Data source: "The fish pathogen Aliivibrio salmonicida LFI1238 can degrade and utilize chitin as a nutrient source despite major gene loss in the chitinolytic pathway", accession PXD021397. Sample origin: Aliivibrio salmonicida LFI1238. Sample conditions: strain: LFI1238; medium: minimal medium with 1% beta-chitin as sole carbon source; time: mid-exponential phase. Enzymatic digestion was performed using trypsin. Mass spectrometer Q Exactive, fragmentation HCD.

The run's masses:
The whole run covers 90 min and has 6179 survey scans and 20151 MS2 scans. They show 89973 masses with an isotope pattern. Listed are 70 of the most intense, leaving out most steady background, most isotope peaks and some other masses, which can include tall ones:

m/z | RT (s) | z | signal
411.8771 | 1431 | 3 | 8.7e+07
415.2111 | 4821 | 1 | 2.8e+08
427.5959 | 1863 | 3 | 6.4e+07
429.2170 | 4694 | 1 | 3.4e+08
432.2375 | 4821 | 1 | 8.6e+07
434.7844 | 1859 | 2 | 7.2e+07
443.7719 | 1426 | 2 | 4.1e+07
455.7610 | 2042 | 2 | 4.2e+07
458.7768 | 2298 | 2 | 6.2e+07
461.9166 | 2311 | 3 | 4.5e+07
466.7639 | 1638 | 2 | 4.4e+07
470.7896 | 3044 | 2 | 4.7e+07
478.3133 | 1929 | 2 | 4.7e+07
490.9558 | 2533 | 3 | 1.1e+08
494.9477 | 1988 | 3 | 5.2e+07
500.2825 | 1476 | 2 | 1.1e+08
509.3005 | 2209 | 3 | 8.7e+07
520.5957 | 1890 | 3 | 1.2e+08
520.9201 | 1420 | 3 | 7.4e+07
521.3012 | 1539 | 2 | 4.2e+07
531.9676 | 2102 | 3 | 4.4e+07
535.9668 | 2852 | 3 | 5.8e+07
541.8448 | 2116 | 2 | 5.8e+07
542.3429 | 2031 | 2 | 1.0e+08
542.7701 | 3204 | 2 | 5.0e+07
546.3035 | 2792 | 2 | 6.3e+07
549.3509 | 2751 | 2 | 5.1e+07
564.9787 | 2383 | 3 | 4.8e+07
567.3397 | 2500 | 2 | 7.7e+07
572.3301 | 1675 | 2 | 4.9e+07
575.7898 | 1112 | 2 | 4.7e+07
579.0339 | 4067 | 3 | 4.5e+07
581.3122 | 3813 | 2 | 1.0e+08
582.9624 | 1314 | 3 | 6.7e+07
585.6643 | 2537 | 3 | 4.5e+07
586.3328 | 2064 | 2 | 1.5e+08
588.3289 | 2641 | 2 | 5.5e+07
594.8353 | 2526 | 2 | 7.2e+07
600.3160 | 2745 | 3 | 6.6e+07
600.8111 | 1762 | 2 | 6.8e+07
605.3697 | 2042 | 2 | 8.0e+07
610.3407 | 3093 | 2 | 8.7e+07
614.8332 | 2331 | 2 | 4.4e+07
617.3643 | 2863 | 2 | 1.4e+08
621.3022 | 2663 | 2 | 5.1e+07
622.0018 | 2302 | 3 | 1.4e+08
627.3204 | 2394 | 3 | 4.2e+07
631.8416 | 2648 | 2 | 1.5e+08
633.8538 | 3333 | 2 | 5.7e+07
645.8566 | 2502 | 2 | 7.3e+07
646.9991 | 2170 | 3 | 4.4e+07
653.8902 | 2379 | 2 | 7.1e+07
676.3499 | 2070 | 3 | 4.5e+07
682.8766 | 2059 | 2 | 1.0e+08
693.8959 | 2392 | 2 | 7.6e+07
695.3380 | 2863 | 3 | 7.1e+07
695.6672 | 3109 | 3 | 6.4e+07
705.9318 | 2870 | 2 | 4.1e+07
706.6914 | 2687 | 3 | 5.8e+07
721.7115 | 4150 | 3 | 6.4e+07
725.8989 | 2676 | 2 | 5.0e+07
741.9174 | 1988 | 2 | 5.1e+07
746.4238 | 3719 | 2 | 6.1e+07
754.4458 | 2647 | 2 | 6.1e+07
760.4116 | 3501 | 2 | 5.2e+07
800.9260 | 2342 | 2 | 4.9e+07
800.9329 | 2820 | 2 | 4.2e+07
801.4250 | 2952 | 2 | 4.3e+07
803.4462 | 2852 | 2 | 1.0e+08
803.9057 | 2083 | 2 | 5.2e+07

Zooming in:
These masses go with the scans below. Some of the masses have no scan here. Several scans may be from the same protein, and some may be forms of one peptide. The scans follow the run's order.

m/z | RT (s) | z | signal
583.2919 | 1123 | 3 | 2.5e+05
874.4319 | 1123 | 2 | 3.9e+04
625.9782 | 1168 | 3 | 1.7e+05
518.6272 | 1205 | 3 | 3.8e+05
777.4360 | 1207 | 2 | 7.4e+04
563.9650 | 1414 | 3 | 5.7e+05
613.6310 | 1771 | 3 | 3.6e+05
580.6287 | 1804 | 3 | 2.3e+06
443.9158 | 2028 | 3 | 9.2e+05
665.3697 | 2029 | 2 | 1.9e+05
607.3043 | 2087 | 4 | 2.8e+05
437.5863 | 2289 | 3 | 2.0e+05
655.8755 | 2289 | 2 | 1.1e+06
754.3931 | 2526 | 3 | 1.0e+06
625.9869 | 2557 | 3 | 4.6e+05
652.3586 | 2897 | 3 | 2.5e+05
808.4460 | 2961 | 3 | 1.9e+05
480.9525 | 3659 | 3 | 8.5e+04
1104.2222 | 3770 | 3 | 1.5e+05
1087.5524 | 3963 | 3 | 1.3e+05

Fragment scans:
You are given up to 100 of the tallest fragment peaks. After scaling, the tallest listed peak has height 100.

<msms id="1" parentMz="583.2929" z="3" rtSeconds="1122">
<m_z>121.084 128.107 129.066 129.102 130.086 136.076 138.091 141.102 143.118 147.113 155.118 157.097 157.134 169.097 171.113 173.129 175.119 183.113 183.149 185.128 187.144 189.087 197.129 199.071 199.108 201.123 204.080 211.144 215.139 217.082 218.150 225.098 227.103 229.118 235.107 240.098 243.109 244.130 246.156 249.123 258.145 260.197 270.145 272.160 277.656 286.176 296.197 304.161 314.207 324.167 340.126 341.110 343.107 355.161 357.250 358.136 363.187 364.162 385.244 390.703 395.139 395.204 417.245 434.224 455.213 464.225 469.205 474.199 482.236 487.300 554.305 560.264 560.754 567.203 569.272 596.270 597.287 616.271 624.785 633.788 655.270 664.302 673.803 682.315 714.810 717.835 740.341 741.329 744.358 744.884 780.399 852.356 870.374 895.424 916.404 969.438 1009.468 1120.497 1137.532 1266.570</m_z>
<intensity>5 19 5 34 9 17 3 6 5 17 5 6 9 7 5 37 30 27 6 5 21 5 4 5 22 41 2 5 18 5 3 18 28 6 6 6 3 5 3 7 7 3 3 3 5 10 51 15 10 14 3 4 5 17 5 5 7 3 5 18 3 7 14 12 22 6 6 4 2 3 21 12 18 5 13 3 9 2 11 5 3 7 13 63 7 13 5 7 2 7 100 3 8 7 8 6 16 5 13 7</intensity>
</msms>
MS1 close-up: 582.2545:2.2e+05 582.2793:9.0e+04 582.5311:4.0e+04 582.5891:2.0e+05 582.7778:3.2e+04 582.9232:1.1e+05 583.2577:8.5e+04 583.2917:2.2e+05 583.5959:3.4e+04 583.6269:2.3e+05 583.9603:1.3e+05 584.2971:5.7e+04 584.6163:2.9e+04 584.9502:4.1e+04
Ions assigned: 175.119 y(1); 304.161 y(2); 417.245 y(3); 554.305 y(4); 277.656 y(4)++; 780.399 y(6); 390.703 y(6)++; 895.424 y(7); 1009.468 y(8); 1137.532 y(9); 569.272 y(9)++; 1266.570 y(10); 633.788 y(10)++; 682.315 y(11)++; 717.835 y(12)++; 201.123 b(2); 314.207 b(3); 385.244 b(4); 1120.497 y(9)-NH3; 560.264 y(9)-H2O++; 560.754 y(9)-NH3++; 624.785 y(10)-H2O++; 673.803 y(11)-NH3++; 183.113 b(2)-H2O; 296.197 b(3)-H2O; 173.129 a(2); 357.250 a(4); 141.102 int(AP-CO); 157.134 int(LA-CO); 169.097 int(AP); 185.128 int(LA); 187.144 int(TL-CO); 197.129 int(TL-H2O); 199.108 int(PE-CO); 215.139 int(TL); 227.103 int(PE); 243.109 int(QN); 286.176 int(TLA); 355.161 int(PEQ); 358.136 int(QND); 364.162 int(PEH); 469.205 int(PEQN)
Matches:
1. VTLAPEQNDPEHIER, probability 0.99
Protein: N-acetylglucosamine-6-phosphate deacetylase (nagA, B6EHL5)
Another precursor seems to contribute: SHVASMSEGDFYASEK, charge 3, m/z 582.25; its peaks: 147.113 y(1); 225.098 b(2); 324.167 b(3); 363.187 y(3); 395.204 b(4); 434.224 y(4); 482.236 b(5); 597.287 y(5); 744.358 y(6); 916.404 y(8)

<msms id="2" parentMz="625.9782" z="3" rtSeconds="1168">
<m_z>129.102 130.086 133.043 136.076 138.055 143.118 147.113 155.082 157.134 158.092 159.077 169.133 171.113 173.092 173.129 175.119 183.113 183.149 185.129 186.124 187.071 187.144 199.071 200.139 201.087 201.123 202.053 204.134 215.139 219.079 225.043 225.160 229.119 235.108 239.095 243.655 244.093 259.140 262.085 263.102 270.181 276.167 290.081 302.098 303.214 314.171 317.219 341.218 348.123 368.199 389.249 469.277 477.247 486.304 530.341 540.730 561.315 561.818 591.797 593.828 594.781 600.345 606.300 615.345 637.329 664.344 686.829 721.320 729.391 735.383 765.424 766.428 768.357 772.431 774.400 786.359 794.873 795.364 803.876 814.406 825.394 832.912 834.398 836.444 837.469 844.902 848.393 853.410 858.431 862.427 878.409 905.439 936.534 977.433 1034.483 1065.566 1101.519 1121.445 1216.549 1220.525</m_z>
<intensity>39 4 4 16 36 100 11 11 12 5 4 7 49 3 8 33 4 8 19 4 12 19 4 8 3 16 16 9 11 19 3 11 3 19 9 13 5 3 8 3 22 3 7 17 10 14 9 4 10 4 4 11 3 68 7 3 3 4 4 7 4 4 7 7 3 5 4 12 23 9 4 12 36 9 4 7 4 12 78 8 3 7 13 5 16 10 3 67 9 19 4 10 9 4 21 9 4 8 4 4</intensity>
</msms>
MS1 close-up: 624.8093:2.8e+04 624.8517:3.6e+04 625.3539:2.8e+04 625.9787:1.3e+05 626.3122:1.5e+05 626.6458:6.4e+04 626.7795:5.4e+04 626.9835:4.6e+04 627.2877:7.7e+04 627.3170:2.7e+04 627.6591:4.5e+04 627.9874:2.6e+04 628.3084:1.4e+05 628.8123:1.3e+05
Ions assigned: 175.119 y(1); 276.167 y(2); 389.249 y(3); 486.304 y(4); 243.655 y(4)++; 615.345 y(5); 729.391 y(6); 858.431 y(7); 1101.519 y(9); 1216.549 y(10); 686.829 y(11)++; 768.357 y(12)++; 803.876 y(13)++; 853.410 y(14)++; 171.113 b(2); 270.181 b(3); 341.218 b(4); 158.092 y(1)-NH3; 259.140 y(2)-NH3; 186.124 y(3)-H2O++; 469.277 y(4)-NH3; 794.873 y(13)-H2O++; 795.364 y(13)-NH3++; 844.902 y(14)-NH3++; 143.118 a(2); 187.144 int(LT-CO); 215.139 int(LT); 235.108 int(AY); 244.093 int(NE); 136.076 Imm-Y
Matches:
1. GIVAYRDNEENEPLTR, probability 0.99
Protein: Ribosomal RNA small subunit methyltransferase H (rsmH, B6ELI3)
Another precursor seems to contribute: AM(+15.99)EALDEC(+57.02)IGK, charge 2, m/z 626.78; its peaks: 147.113 y(1); 204.134 y(2); 219.079 b(2); 317.219 y(3); 348.123 b(3); 477.247 y(4); 721.320 y(6); 834.398 y(7); 905.439 y(8); 1034.483 y(9)

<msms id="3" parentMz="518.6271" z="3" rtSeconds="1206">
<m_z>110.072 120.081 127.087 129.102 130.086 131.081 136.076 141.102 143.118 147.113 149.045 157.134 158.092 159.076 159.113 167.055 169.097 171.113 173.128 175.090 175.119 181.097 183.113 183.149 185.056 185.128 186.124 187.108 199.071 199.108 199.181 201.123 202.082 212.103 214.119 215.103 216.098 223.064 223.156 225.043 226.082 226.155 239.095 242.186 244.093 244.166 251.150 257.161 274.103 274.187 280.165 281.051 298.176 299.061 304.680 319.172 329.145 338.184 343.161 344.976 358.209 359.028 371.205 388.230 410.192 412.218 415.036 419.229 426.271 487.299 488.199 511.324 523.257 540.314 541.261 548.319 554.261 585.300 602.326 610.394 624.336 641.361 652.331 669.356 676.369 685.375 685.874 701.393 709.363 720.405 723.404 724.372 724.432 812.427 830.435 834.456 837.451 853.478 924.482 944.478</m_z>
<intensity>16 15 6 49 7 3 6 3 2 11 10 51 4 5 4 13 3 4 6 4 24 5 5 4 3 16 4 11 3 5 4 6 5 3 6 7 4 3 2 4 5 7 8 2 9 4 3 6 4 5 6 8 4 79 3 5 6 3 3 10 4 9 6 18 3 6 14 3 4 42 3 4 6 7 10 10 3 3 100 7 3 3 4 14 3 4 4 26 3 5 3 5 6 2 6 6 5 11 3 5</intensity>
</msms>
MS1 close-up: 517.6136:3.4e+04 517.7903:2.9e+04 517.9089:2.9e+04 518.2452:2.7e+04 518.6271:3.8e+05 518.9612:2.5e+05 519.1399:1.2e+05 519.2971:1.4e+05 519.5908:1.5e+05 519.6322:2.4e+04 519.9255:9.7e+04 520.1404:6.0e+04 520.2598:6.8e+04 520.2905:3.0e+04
Ions assigned: 175.119 y(1); 274.187 y(2); 388.230 y(3); 487.299 y(4); 602.326 y(5); 701.393 y(6); 830.435 y(7); 944.478 y(8); 685.375 y(12)++; 185.128 b(2); 511.324 b(5); 610.394 b(6); 724.432 b(7); 853.478 b(8); 158.092 y(1)-NH3; 257.161 y(2)-NH3; 371.205 y(3)-NH3; 585.300 y(5)-NH3; 812.427 y(7)-H2O; 676.369 y(12)-H2O++; 157.134 a(2); 280.165 int(PTV-H2O); 298.176 int(PTV); 329.145 int(DVN); 343.161 int(VNE); 412.218 int(PTVN); 426.271 int(KPTV); 541.261 int(PTVNE); 685.874 y(12)++ 13C
Matches:
1. AIKPTVNEVDVNVR, probability 0.99
Protein: Ribosomal RNA small subunit methyltransferase H (rsmH, B6ELI3)

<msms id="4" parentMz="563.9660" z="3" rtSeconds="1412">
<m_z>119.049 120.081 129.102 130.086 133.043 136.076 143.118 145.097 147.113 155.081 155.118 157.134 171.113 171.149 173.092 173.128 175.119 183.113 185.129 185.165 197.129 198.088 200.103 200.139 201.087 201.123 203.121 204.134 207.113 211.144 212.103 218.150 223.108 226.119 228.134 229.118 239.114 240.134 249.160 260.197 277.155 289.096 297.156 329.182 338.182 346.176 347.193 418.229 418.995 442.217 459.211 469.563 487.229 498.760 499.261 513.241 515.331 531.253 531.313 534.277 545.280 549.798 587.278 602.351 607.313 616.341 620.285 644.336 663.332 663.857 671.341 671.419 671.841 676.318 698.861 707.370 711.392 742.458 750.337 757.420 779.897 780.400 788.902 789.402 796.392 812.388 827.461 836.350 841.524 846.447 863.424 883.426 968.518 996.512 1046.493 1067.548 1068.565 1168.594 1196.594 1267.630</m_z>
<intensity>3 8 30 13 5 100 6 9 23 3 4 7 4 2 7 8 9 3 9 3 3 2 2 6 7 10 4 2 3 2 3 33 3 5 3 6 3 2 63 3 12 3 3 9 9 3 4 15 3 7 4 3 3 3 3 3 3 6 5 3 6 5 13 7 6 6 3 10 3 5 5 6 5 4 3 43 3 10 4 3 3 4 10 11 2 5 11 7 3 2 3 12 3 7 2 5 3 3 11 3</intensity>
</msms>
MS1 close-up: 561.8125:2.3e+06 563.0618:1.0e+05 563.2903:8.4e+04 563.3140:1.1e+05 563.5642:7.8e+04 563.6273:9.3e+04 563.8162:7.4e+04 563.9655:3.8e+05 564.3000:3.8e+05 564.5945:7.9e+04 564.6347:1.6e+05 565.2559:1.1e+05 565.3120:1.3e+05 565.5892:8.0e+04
Ions assigned: 147.113 y(1); 218.150 y(2); 347.193 y(3); 418.229 y(4); 531.313 y(5); 602.351 y(6); 827.461 y(8); 549.798 y(10)++; 607.313 y(11)++; 663.857 y(12)++; 707.370 y(13)++; 788.902 y(14)++; 277.155 b(2); 863.424 b(7); 129.102 y(1)-H2O; 130.086 y(1)-NH3; 200.139 y(2)-H2O; 201.123 y(2)-NH3; 329.182 y(3)-H2O; 1196.594 y(11)-NH3; 698.861 y(13)-NH3++; 779.897 y(14)-H2O++; 346.176 b(3)-H2O; 249.160 a(2); 157.134 int(AI-CO); 173.092 int(AE-CO); 185.129 int(AI); 200.103 int(QA); 201.087 int(AE); 226.119 int(PQ); 229.118 int(ID); 297.156 int(PQA); 136.076 Imm-Y; 780.400 y(14)-H2O++ 13C; 789.402 y(14)++ 13C
Matches:
1. LYSIDRDPQAIAEAK, probability 0.99
Protein: Ribosomal RNA small subunit methyltransferase H (rsmH, B6ELI3)

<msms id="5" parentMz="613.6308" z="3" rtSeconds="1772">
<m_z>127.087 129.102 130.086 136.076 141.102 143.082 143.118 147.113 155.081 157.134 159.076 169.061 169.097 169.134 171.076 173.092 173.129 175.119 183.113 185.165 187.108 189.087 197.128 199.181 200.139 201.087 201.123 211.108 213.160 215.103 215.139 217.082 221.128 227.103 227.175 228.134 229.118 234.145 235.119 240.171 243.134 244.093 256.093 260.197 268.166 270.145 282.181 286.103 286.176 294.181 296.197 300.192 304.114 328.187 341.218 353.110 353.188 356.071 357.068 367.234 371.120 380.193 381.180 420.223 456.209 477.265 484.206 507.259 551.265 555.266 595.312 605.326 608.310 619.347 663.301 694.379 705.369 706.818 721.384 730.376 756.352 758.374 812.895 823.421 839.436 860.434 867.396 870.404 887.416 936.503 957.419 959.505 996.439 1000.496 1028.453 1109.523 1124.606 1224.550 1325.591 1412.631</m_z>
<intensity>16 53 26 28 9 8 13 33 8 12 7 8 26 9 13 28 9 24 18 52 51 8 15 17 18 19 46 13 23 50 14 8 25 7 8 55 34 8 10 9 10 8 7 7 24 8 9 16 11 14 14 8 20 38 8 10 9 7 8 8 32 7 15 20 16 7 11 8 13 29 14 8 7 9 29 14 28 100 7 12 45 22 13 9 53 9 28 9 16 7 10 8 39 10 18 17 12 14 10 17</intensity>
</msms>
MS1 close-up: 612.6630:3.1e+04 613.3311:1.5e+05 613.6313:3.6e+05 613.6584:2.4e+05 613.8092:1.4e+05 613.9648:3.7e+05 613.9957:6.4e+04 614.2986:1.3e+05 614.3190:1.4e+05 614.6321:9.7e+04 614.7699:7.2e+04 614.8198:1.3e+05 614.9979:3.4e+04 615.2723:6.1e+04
Ions assigned: 147.113 y(1); 294.181 y(2); 551.265 y(4); 867.396 y(6); 996.439 y(7); 1109.523 y(8); 555.266 y(8)++; 1224.550 y(9); 1325.591 y(10); 663.301 y(10)++; 1412.631 y(11); 706.818 y(11)++; 756.352 y(12)++; 812.895 y(13)++; 870.404 y(14)++; 215.103 b(2); 328.187 b(3); 129.102 y(1)-H2O; 130.086 y(1)-NH3; 187.108 a(2); 300.192 a(3); 286.103 int(STD-H2O); 304.114 int(STD)
Matches:
1. VDIVSTDIEC(+57.02)RPC(+57.02)FK, probability 0.99
Protein: lipopolysaccharide heptosyltransferase II (rfaF, B6EPB8)
Another precursor seems to contribute: LNLEYTIM(+15.99)SK, charge 2, m/z 614.32; its peaks: 228.134 b(2); 234.145 y(2); 341.218 b(3); 381.180 y(3); 595.312 y(5); 758.374 y(6); 887.416 y(7); 1000.496 y(8)

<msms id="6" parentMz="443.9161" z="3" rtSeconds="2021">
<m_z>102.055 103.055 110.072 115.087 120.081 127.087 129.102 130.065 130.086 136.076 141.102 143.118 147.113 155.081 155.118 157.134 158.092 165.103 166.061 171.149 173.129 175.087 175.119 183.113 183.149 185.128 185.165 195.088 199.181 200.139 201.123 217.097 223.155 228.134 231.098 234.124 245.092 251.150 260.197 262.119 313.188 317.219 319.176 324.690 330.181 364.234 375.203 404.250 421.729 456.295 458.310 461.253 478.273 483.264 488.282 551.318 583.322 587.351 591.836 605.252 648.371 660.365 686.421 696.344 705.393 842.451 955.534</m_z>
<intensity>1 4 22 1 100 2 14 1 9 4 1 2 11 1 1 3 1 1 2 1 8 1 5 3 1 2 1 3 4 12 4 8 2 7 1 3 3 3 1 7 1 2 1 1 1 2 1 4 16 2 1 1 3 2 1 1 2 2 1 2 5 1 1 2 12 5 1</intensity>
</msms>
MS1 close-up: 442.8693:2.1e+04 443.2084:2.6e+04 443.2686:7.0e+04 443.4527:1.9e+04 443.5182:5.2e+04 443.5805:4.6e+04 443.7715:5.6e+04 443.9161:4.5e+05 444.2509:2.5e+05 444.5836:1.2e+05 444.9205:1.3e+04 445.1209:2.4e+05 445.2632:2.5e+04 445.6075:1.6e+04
Ions assigned: 147.113 y(1); 260.197 y(2); 317.219 y(3); 404.250 y(4); 551.318 y(5); 648.371 y(6); 324.690 y(6)++; 705.393 y(7); 842.451 y(8); 421.729 y(8)++; 955.534 y(9); 478.273 y(9)++; 591.836 y(11)++; 262.119 b(2); 375.203 b(3); 488.282 b(4); 129.102 y(1)-H2O; 130.086 y(1)-NH3; 245.092 b(2)-NH3; 234.124 a(2); 127.087 int(GP-CO); 155.081 int(GP); 195.088 int(HG); 200.139 int(NI-CO); 223.155 int(IH-CO); 228.134 int(NI); 251.150 int(IH); 364.234 int(IIH); 110.072 Imm-H; 120.081 Imm-F
Matches:
1. FNIIHGPFSGLK, probability 0.99
Protein: Ribosomal RNA small subunit methyltransferase H (rsmH, B6ELI3)

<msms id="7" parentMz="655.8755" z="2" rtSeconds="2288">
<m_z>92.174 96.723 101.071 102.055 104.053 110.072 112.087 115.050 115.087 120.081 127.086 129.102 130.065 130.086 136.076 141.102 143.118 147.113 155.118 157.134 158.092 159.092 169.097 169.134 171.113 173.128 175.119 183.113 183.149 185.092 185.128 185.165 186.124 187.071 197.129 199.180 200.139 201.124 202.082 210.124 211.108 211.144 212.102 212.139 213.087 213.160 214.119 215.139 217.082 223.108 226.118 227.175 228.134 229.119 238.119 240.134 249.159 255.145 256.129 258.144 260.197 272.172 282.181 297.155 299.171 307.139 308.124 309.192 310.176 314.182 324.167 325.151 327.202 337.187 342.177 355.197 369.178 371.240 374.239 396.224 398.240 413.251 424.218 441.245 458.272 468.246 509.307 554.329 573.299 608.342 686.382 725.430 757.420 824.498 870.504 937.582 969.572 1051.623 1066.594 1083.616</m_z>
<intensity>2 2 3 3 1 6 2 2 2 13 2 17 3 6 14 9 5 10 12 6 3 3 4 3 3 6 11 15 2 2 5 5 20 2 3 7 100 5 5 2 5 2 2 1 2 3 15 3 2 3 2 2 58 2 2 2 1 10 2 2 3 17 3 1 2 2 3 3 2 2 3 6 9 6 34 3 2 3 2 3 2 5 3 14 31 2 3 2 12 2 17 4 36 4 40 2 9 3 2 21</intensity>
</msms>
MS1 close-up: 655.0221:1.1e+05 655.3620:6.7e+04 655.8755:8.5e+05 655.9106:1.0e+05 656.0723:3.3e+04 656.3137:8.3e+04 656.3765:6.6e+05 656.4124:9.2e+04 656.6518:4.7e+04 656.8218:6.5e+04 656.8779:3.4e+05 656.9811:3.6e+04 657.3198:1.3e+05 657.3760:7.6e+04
Ions assigned: 175.119 y(1); 272.172 y(2); 371.240 y(3); 458.272 y(4); 573.299 y(5); 686.382 y(6); 757.420 y(7); 870.504 y(8); 969.572 y(9); 1083.616 y(10); 228.134 b(2); 342.177 b(3); 441.245 b(4); 554.329 b(5); 158.092 y(1)-NH3; 255.145 y(2)-NH3; 1066.594 y(10)-NH3; 210.124 b(2)-H2O; 211.108 b(2)-NH3; 324.167 b(3)-H2O; 325.151 b(3)-NH3; 424.218 b(4)-NH3; 608.342 b(6)-NH3; 200.139 a(2); 314.182 a(3); 413.251 a(4); 157.134 int(LA-CO); 169.134 int(VP-CO); 185.128 int(LA); 185.165 int(VL-CO); 186.124 int(NV-CO); 197.129 int(VP); 201.124 int(ID-CO); 213.160 int(VL); 214.119 int(NV); 229.119 int(ID); 327.202 int(INV); 398.240 int(NVLA); 112.087 Imm-R-NH3
Matches:
1. NINVLAIDSVPR, probability 0.99
Protein: NAD(P) transhydrogenase subunit alpha (pntA, B6ERP4)

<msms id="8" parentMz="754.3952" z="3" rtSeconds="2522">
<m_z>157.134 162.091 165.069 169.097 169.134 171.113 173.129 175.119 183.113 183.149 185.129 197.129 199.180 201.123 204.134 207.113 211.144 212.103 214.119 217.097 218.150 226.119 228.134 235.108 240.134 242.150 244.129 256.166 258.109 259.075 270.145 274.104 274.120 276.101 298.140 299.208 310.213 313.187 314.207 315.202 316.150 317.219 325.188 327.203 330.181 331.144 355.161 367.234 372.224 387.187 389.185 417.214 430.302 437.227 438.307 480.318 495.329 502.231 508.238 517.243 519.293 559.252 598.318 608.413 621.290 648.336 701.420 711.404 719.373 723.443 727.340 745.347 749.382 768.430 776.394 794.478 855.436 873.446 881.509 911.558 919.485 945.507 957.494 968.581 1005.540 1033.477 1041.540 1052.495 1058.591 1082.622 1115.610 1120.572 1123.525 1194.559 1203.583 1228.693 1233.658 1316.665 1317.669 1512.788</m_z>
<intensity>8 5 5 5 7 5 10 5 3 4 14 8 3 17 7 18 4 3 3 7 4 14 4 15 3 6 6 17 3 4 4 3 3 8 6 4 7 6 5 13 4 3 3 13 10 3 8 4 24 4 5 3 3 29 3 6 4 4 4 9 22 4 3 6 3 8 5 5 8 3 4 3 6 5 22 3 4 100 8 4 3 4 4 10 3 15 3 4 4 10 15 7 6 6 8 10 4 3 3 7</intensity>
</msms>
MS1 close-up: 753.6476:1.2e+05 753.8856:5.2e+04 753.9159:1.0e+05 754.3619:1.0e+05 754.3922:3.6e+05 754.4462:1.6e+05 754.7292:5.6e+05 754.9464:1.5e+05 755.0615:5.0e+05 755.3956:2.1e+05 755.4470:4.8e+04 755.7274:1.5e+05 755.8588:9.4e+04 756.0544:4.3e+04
Ions assigned: 218.150 y(2); 315.202 y(3); 372.224 y(4); 519.293 y(5); 648.336 y(6); 719.373 y(7); 776.394 y(8); 873.446 y(9); 437.227 y(9)++; 1033.477 y(10); 517.243 y(10)++; 1203.583 y(12); 1316.665 y(13); 1512.788 y(15); 957.494 y(19)++; 235.108 b(2); 621.290 b(6); 749.382 b(7); 945.507 b(9); 1058.591 b(10); 1115.610 b(11); 1228.693 b(12); 201.123 y(2)-NH3; 855.436 y(9)-H2O; 508.238 y(10)-H2O++; 217.097 b(2)-H2O; 330.181 b(3)-H2O; 417.214 b(4)-H2O; 207.113 a(2); 169.097 int(PA); 169.134 int(PV-CO); 171.113 int(LG); 197.129 int(PV); 226.119 int(PGA); 244.129 int(DK); 258.109 int(GAE); 274.104 int(SAD); 274.120 int(LC(+57.02)); 310.213 int(PVL); 331.144 int(GLC(+57.02)); 355.161 int(PGAE); 367.234 int(PVLG); 387.187 int(LSAD); 438.307 int(KPVL); 480.318 int(PVLGL); 502.231 int(PGAEF); 559.252 int(PGAEFG); 1317.669 y(13) 13C
Matches:
1. FSLSADKPVLGLC(+57.02)PGAEFGPAK, probability 0.99
Protein: lipopolysaccharide heptosyltransferase II (rfaF, B6EPB8)

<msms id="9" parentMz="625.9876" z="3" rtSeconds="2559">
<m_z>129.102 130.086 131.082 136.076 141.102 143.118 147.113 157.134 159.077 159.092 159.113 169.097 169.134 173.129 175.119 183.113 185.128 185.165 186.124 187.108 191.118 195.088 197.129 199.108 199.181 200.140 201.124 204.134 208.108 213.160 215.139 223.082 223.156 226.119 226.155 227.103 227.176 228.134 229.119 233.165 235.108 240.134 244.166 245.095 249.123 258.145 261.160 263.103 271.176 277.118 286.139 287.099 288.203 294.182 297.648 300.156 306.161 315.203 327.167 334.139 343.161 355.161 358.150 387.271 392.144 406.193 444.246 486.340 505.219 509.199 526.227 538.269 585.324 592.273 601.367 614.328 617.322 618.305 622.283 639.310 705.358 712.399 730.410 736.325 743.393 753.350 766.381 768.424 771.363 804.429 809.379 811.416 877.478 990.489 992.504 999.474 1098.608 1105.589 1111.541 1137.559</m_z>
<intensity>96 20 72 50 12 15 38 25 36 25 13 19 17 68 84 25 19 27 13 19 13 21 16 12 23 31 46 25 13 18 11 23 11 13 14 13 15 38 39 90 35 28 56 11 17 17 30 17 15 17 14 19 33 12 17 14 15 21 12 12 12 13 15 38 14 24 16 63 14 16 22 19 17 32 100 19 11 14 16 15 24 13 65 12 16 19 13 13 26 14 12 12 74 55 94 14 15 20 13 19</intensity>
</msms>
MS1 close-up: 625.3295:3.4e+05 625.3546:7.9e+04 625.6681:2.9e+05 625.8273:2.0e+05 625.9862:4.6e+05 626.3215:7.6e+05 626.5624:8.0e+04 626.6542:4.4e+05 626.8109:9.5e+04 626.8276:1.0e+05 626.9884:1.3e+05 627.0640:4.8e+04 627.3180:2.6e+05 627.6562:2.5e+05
Ions assigned: 175.119 y(1); 288.203 y(2); 387.271 y(3); 486.340 y(4); 601.367 y(5); 730.410 y(6); 877.478 y(7); 992.504 y(8); 1105.589 y(9); 258.145 b(2); 771.363 b(7); 999.474 b(9); 271.176 y(2)-NH3; 712.399 y(6)-H2O; 743.393 y(13)-H2O++; 240.134 b(2)-H2O; 355.161 b(3)-H2O; 526.227 b(5)-H2O; 639.310 b(6)-H2O; 753.350 b(7)-H2O; 287.099 int(DGN); 343.161 int(NID); 392.144 int(DFE)
Matches:
1. EKDGNINIDFEDVVLR, probability 0.99
Protein: NAD(P) transhydrogenase subunit alpha (pntA, B6ERP4)

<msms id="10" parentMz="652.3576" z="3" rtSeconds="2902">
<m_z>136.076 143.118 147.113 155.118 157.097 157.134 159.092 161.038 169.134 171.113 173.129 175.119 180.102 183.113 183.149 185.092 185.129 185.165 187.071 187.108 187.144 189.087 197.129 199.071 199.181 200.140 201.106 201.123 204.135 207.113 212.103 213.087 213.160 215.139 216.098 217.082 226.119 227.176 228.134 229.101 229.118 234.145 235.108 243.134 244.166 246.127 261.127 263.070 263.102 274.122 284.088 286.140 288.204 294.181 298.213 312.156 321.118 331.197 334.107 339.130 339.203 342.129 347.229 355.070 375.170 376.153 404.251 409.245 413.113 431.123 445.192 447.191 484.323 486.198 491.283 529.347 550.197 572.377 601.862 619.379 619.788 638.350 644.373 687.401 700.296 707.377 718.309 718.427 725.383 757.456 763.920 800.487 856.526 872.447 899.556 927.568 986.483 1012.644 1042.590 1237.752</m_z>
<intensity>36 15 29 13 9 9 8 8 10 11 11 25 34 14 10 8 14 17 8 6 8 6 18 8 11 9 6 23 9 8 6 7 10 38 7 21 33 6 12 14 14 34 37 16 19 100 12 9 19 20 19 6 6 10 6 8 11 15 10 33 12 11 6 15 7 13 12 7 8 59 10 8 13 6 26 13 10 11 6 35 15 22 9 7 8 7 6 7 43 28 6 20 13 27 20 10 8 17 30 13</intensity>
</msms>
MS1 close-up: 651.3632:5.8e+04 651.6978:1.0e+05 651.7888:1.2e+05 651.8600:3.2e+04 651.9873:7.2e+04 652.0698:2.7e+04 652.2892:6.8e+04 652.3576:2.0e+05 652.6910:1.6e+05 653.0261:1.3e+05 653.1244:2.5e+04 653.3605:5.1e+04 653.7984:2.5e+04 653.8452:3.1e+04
Ions assigned: 147.113 y(1); 244.166 y(2); 331.197 y(3); 572.377 y(5); 687.401 y(6); 800.487 y(7); 899.556 y(8); 1012.644 y(9); 1237.752 y(11); 619.379 y(11)++; 274.122 b(2); 375.170 b(3); 718.309 b(6); 157.097 y(3)-H2O++; 700.296 b(6)-H2O; 246.127 a(2); 339.203 int(PQL); 445.192 int(TDLD)
Matches:
1. C(+57.02)LTDLDPQLVLDKISPK, probability 0.99
Protein: lipopolysaccharide heptosyltransferase II (rfaF, B6EPB8)

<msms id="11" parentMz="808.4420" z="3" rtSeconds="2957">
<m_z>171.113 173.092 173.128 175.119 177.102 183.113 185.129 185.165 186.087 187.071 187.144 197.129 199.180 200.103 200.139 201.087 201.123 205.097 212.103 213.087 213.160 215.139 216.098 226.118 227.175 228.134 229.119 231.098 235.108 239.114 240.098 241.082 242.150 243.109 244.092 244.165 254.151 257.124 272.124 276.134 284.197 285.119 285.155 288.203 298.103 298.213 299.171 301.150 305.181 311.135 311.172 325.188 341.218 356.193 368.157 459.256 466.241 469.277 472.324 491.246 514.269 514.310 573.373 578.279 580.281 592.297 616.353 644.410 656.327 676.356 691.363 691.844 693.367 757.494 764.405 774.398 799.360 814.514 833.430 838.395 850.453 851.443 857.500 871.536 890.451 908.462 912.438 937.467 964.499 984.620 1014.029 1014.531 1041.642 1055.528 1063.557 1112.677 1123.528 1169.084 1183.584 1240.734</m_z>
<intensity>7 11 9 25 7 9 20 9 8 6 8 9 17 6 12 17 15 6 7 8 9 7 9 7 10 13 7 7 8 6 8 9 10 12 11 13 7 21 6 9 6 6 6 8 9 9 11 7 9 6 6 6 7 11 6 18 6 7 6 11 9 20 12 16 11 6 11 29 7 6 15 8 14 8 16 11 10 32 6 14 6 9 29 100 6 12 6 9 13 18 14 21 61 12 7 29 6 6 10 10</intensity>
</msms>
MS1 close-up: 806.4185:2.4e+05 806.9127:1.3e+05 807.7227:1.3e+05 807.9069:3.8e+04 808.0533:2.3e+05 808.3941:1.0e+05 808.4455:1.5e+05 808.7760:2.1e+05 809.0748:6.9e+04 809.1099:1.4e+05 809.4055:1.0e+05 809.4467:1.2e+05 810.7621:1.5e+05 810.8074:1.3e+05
Ions assigned: 175.119 y(1); 288.203 y(2); 472.324 y(4); 573.373 y(5); 644.410 y(6); 757.494 y(7); 814.514 y(8); 871.536 y(9); 984.620 y(10); 1041.642 y(11); 1112.677 y(12); 1240.734 y(13); 201.123 b(2); 466.241 b(4); 580.281 b(5); 693.367 b(6); 764.405 b(7); 851.443 b(8); 908.462 b(9); 1055.528 b(10); 1183.584 b(11); 592.297 b(11)++; 656.327 b(12)++; 691.844 b(13)++; 183.113 b(2)-H2O; 311.172 b(3)-H2O; 833.430 b(8)-H2O; 173.128 a(2); 171.113 int(GL); 173.092 int(AT); 177.102 int(GF-CO); 185.129 int(LA); 199.180 int(LL-CO); 200.103 int(QA); 200.139 int(NL-CO); 205.097 int(GF); 216.098 int(SQ); 227.175 int(LL); 228.134 int(NL); 242.150 int(AGL); 257.124 int(QQ); 276.134 int(FQ); 285.155 int(GLGG); 298.213 int(ALL); 299.171 int(NLA); 341.218 int(LGGL)
Matches:
1. LSQHNLASGFQQAGLGGLATALLR, probability 0.99
Protein: Sulfurtransferase TusD homolog (dsrE, B6EPR2)
Another precursor seems to contribute: AEAGDVANAILDGTDAVM(+15.99)LSGESAK, charge 3, m/z 807.72; its peaks: 201.087 b(2); 272.124 b(3); 305.181 y(3); 491.246 y(5); 578.279 y(6); 691.363 y(7); 799.360 b(9); 838.395 y(8); 912.438 b(10); 937.467 y(9); 1123.528 y(11)

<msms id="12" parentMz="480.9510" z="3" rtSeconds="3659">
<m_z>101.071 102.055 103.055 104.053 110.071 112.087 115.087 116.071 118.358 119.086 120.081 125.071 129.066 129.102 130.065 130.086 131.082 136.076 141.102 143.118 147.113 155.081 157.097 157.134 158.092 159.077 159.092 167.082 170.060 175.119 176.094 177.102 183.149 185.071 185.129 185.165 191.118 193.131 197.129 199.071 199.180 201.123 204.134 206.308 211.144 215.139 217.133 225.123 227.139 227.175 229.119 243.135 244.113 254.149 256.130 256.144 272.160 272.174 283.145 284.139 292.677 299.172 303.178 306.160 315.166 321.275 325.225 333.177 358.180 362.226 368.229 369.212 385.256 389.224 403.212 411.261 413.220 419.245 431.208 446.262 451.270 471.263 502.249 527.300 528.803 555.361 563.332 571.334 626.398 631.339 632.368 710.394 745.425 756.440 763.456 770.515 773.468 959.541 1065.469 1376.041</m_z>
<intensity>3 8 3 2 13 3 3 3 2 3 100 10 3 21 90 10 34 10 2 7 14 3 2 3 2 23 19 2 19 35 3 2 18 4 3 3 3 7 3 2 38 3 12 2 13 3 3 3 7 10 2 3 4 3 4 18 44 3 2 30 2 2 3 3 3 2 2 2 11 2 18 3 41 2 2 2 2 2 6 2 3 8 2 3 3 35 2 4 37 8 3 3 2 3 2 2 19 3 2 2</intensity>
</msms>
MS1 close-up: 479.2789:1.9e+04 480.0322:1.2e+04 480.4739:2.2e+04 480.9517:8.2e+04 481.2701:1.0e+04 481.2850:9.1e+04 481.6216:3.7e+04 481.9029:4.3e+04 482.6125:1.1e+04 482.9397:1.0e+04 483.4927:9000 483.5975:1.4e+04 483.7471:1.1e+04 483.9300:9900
Ions assigned: 175.119 y(1); 385.256 y(3); 193.131 y(3)++; 555.361 y(5); 626.398 y(6); 773.468 y(7); 959.541 y(8); 528.803 y(9)++; 159.077 b(2); 272.160 b(3); 158.092 y(1)-NH3; 368.229 y(3)-NH3; 756.440 y(7)-NH3; 254.149 b(3)-H2O; 131.082 a(2); 101.071 int(AG-CO); 129.066 int(AG); 157.134 int(AL-CO); 183.149 int(IP-CO); 185.129 int(AL); 199.180 int(LI-CO); 211.144 int(IP); 227.175 int(LI); 256.144 int(PW-CO); 284.139 int(PW); 431.208 int(PWF); 112.087 Imm-R-NH3; 120.081 Imm-F; 159.092 Imm-W
Matches:
1. SALIPWFAGIPIR, probability 0.99
Protein: lipopolysaccharide heptosyltransferase II (rfaF, B6EPB8)

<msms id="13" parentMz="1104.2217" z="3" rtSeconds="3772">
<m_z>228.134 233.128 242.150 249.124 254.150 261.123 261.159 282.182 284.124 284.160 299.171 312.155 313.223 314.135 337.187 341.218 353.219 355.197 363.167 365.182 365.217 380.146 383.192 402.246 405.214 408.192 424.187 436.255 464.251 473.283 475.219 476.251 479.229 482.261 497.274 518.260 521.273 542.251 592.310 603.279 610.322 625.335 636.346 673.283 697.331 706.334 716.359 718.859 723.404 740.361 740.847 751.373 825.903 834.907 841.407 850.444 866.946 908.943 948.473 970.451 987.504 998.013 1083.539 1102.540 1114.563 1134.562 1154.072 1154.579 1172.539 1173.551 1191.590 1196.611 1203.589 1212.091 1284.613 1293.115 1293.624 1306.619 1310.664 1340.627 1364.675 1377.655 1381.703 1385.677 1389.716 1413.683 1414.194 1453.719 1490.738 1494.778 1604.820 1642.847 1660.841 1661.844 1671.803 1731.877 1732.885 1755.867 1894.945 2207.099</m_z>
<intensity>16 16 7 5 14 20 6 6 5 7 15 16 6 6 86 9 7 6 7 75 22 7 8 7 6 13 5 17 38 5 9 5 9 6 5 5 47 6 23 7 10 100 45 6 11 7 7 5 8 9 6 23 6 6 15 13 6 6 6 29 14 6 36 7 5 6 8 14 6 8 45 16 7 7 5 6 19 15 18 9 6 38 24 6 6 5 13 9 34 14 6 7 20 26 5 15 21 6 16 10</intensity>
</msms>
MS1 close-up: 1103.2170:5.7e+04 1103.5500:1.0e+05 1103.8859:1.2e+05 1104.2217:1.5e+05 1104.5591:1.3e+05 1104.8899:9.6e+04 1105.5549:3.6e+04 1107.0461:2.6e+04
Ions assigned: 402.246 y(3); 473.283 y(4); 636.346 y(5); 751.373 y(6); 850.444 y(7); 987.504 y(8); 1134.562 y(9); 1191.590 y(10); 1306.619 y(11); 1377.655 y(12); 1490.738 y(13); 1660.841 y(15); 1731.877 y(16); 1894.945 y(17); 1154.072 y(21)++; 1293.115 y(23)++; 284.124 b(3); 383.192 b(4); 482.261 b(5); 610.322 b(7); 723.404 b(8); 1102.540 b(11); 1413.683 b(14); 1642.847 y(15)-H2O; 1284.613 y(23)-NH3++; 365.182 b(4)-H2O; 464.251 b(5)-H2O; 521.273 b(6)-H2O; 592.310 b(7)-H2O; 355.197 a(4); 228.134 int(VGA); 242.150 int(GAI); 254.150 int(PGV); 299.171 int(ANI); 312.155 int(PDV); 314.135 int(DTP); 341.218 int(VGAI); 353.219 int(PGVV); 380.146 int(YDT); 405.214 int(GAIY); 475.219 int(PDVY); 603.279 int(PDVYAG); 1154.579 y(21)++ 13C; 1293.624 y(23)++ 13C; 1661.844 y(15) 13C; 1732.885 y(16) 13C
Matches:
1. EPGVVGAIYDTPDVYAGIIADGFHVDYANIR as its M+3 isotope, probability 0.99
Protein: N-acetylglucosamine-6-phosphate deacetylase (nagA, B6EHL5)

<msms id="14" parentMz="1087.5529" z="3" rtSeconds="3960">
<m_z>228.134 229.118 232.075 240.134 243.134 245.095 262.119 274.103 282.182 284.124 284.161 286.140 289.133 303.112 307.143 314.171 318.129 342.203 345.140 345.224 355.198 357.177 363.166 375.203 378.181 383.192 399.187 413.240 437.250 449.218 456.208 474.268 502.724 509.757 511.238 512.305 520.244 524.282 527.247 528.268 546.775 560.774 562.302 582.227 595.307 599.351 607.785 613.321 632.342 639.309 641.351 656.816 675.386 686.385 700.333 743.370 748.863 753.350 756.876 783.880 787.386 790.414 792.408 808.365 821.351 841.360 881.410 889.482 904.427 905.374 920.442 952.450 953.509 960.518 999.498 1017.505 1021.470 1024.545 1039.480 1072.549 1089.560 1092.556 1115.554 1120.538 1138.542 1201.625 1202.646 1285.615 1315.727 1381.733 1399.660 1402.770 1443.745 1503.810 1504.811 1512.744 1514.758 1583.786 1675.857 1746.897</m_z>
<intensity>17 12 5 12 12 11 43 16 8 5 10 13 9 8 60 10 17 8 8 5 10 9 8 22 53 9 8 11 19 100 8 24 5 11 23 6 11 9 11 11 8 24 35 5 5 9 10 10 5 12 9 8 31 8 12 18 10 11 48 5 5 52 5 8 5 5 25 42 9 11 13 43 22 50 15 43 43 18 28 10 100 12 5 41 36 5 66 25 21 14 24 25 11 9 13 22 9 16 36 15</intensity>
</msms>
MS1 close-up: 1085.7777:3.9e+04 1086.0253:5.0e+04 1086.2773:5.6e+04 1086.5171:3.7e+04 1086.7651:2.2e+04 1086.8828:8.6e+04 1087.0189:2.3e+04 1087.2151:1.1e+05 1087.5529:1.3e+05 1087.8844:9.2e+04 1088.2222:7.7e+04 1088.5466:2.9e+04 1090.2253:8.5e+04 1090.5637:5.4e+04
Ions assigned: 307.143 y(2); 378.181 y(3); 449.218 y(4); 562.302 y(5); 675.386 y(6); 790.414 y(7); 889.482 y(8); 960.518 y(9); 1089.560 y(10); 1202.646 y(11); 1315.727 y(12); 1402.770 y(13); 1503.810 y(14); 1675.857 y(16); 1746.897 y(17); 437.250 b(4); 524.282 b(5); 639.309 b(6); 753.350 b(7); 881.410 b(8); 952.450 b(9); 1039.480 b(10); 520.244 b(10)++; 1138.542 b(11); 1285.615 b(12); 1399.660 b(13); 700.333 b(13)++; 1512.744 b(14); 756.876 b(14)++; 1583.786 b(15); 289.133 y(2)-H2O; 282.182 b(3)-H2O; 1021.470 b(10)-H2O; 511.238 b(10)-H2O++; 1120.538 b(11)-H2O; 560.774 b(11)-H2O++; 783.880 b(15)-NH3++; 228.134 int(NL); 229.118 int(DL); 232.075 int(AC(+57.02)); 243.134 int(IE); 262.119 int(FN); 274.103 int(GDT); 286.140 int(AVD); 303.112 int(AAC(+57.02)); 314.171 int(IEA); 342.203 int(DLL); 345.140 int(AGDT); 357.177 int(LAGD); 375.203 int(FNL); 413.240 int(IEAV); 474.268 int(VFNL); 1504.811 y(14) 13C
Matches:
1. SLVHSDNQASVFNLAGDTSLIEAVDLLAAC(+57.02)K as its M+2 isotope, probability 0.99
Protein: lipopolysaccharide heptosyltransferase II (rfaF, B6EPB8)

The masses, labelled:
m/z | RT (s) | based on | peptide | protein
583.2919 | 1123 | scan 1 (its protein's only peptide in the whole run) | VTLAPEQNDPEHIER | nagA (rests on one peptide)
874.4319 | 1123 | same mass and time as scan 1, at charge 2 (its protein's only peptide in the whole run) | VTLAPEQNDPEHIER | nagA (rests on one peptide)
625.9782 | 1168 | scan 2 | GIVAYRDNEENEPLTR | rsmH
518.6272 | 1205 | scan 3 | AIKPTVNEVDVNVR | rsmH
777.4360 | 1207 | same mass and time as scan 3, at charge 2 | AIKPTVNEVDVNVR | rsmH
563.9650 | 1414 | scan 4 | LYSIDRDPQAIAEAK | rsmH
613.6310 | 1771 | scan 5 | VDIVSTDIEC(+57.02)RPC(+57.02)FK | rfaF
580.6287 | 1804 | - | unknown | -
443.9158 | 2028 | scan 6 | FNIIHGPFSGLK | rsmH
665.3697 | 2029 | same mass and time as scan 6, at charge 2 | FNIIHGPFSGLK | rsmH
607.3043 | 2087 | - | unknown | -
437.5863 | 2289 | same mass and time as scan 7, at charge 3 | NINVLAIDSVPR | pntA
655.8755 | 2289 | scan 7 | NINVLAIDSVPR | pntA
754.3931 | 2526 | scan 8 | FSLSADKPVLGLC(+57.02)PGAEFGPAK | rfaF
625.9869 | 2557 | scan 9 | EKDGNINIDFEDVVLR | pntA
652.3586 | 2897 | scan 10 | C(+57.02)LTDLDPQLVLDKISPK | rfaF
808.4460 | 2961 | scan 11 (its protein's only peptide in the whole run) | LSQHNLASGFQQAGLGGLATALLR | dsrE (rests on one peptide)
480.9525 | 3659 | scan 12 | SALIPWFAGIPIR | rfaF
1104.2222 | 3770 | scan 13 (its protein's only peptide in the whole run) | EPGVVGAIYDTPDVYAGIIADGFHVDYANIR as its M+3 isotope | nagA (rests on one peptide)
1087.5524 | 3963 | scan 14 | SLVHSDNQASVFNLAGDTSLIEAVDLLAAC(+57.02)K as its M+2 isotope | rfaF

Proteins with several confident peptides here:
- Scans 1 and 13: 2 peptides of N-acetylglucosamine-6-phosphate deacetylase (nagA, B6EHL5). These scans cover residues 166-180 and 225-255 of its 378 residues.
- Scans 2, 3, 4 and 6: 4 peptides of Ribosomal RNA small subunit methyltransferase H (rsmH, B6ELI3). These scans cover residues 51-65, 72-83, 167-182 and 291-304 of its 316 residues.
- Scans 5, 8, 10, 12 and 14: 5 peptides of lipopolysaccharide heptosyltransferase II (rfaF, B6EPB8). These scans cover residues 93-105, 175-196, 234-264, 303-317 and 327-343 of its 356 residues.
- Scans 7 and 9: 2 peptides of NAD(P) transhydrogenase subunit alpha (pntA, B6ERP4). These scans cover residues 115-126 and 347-362 of its 518 residues.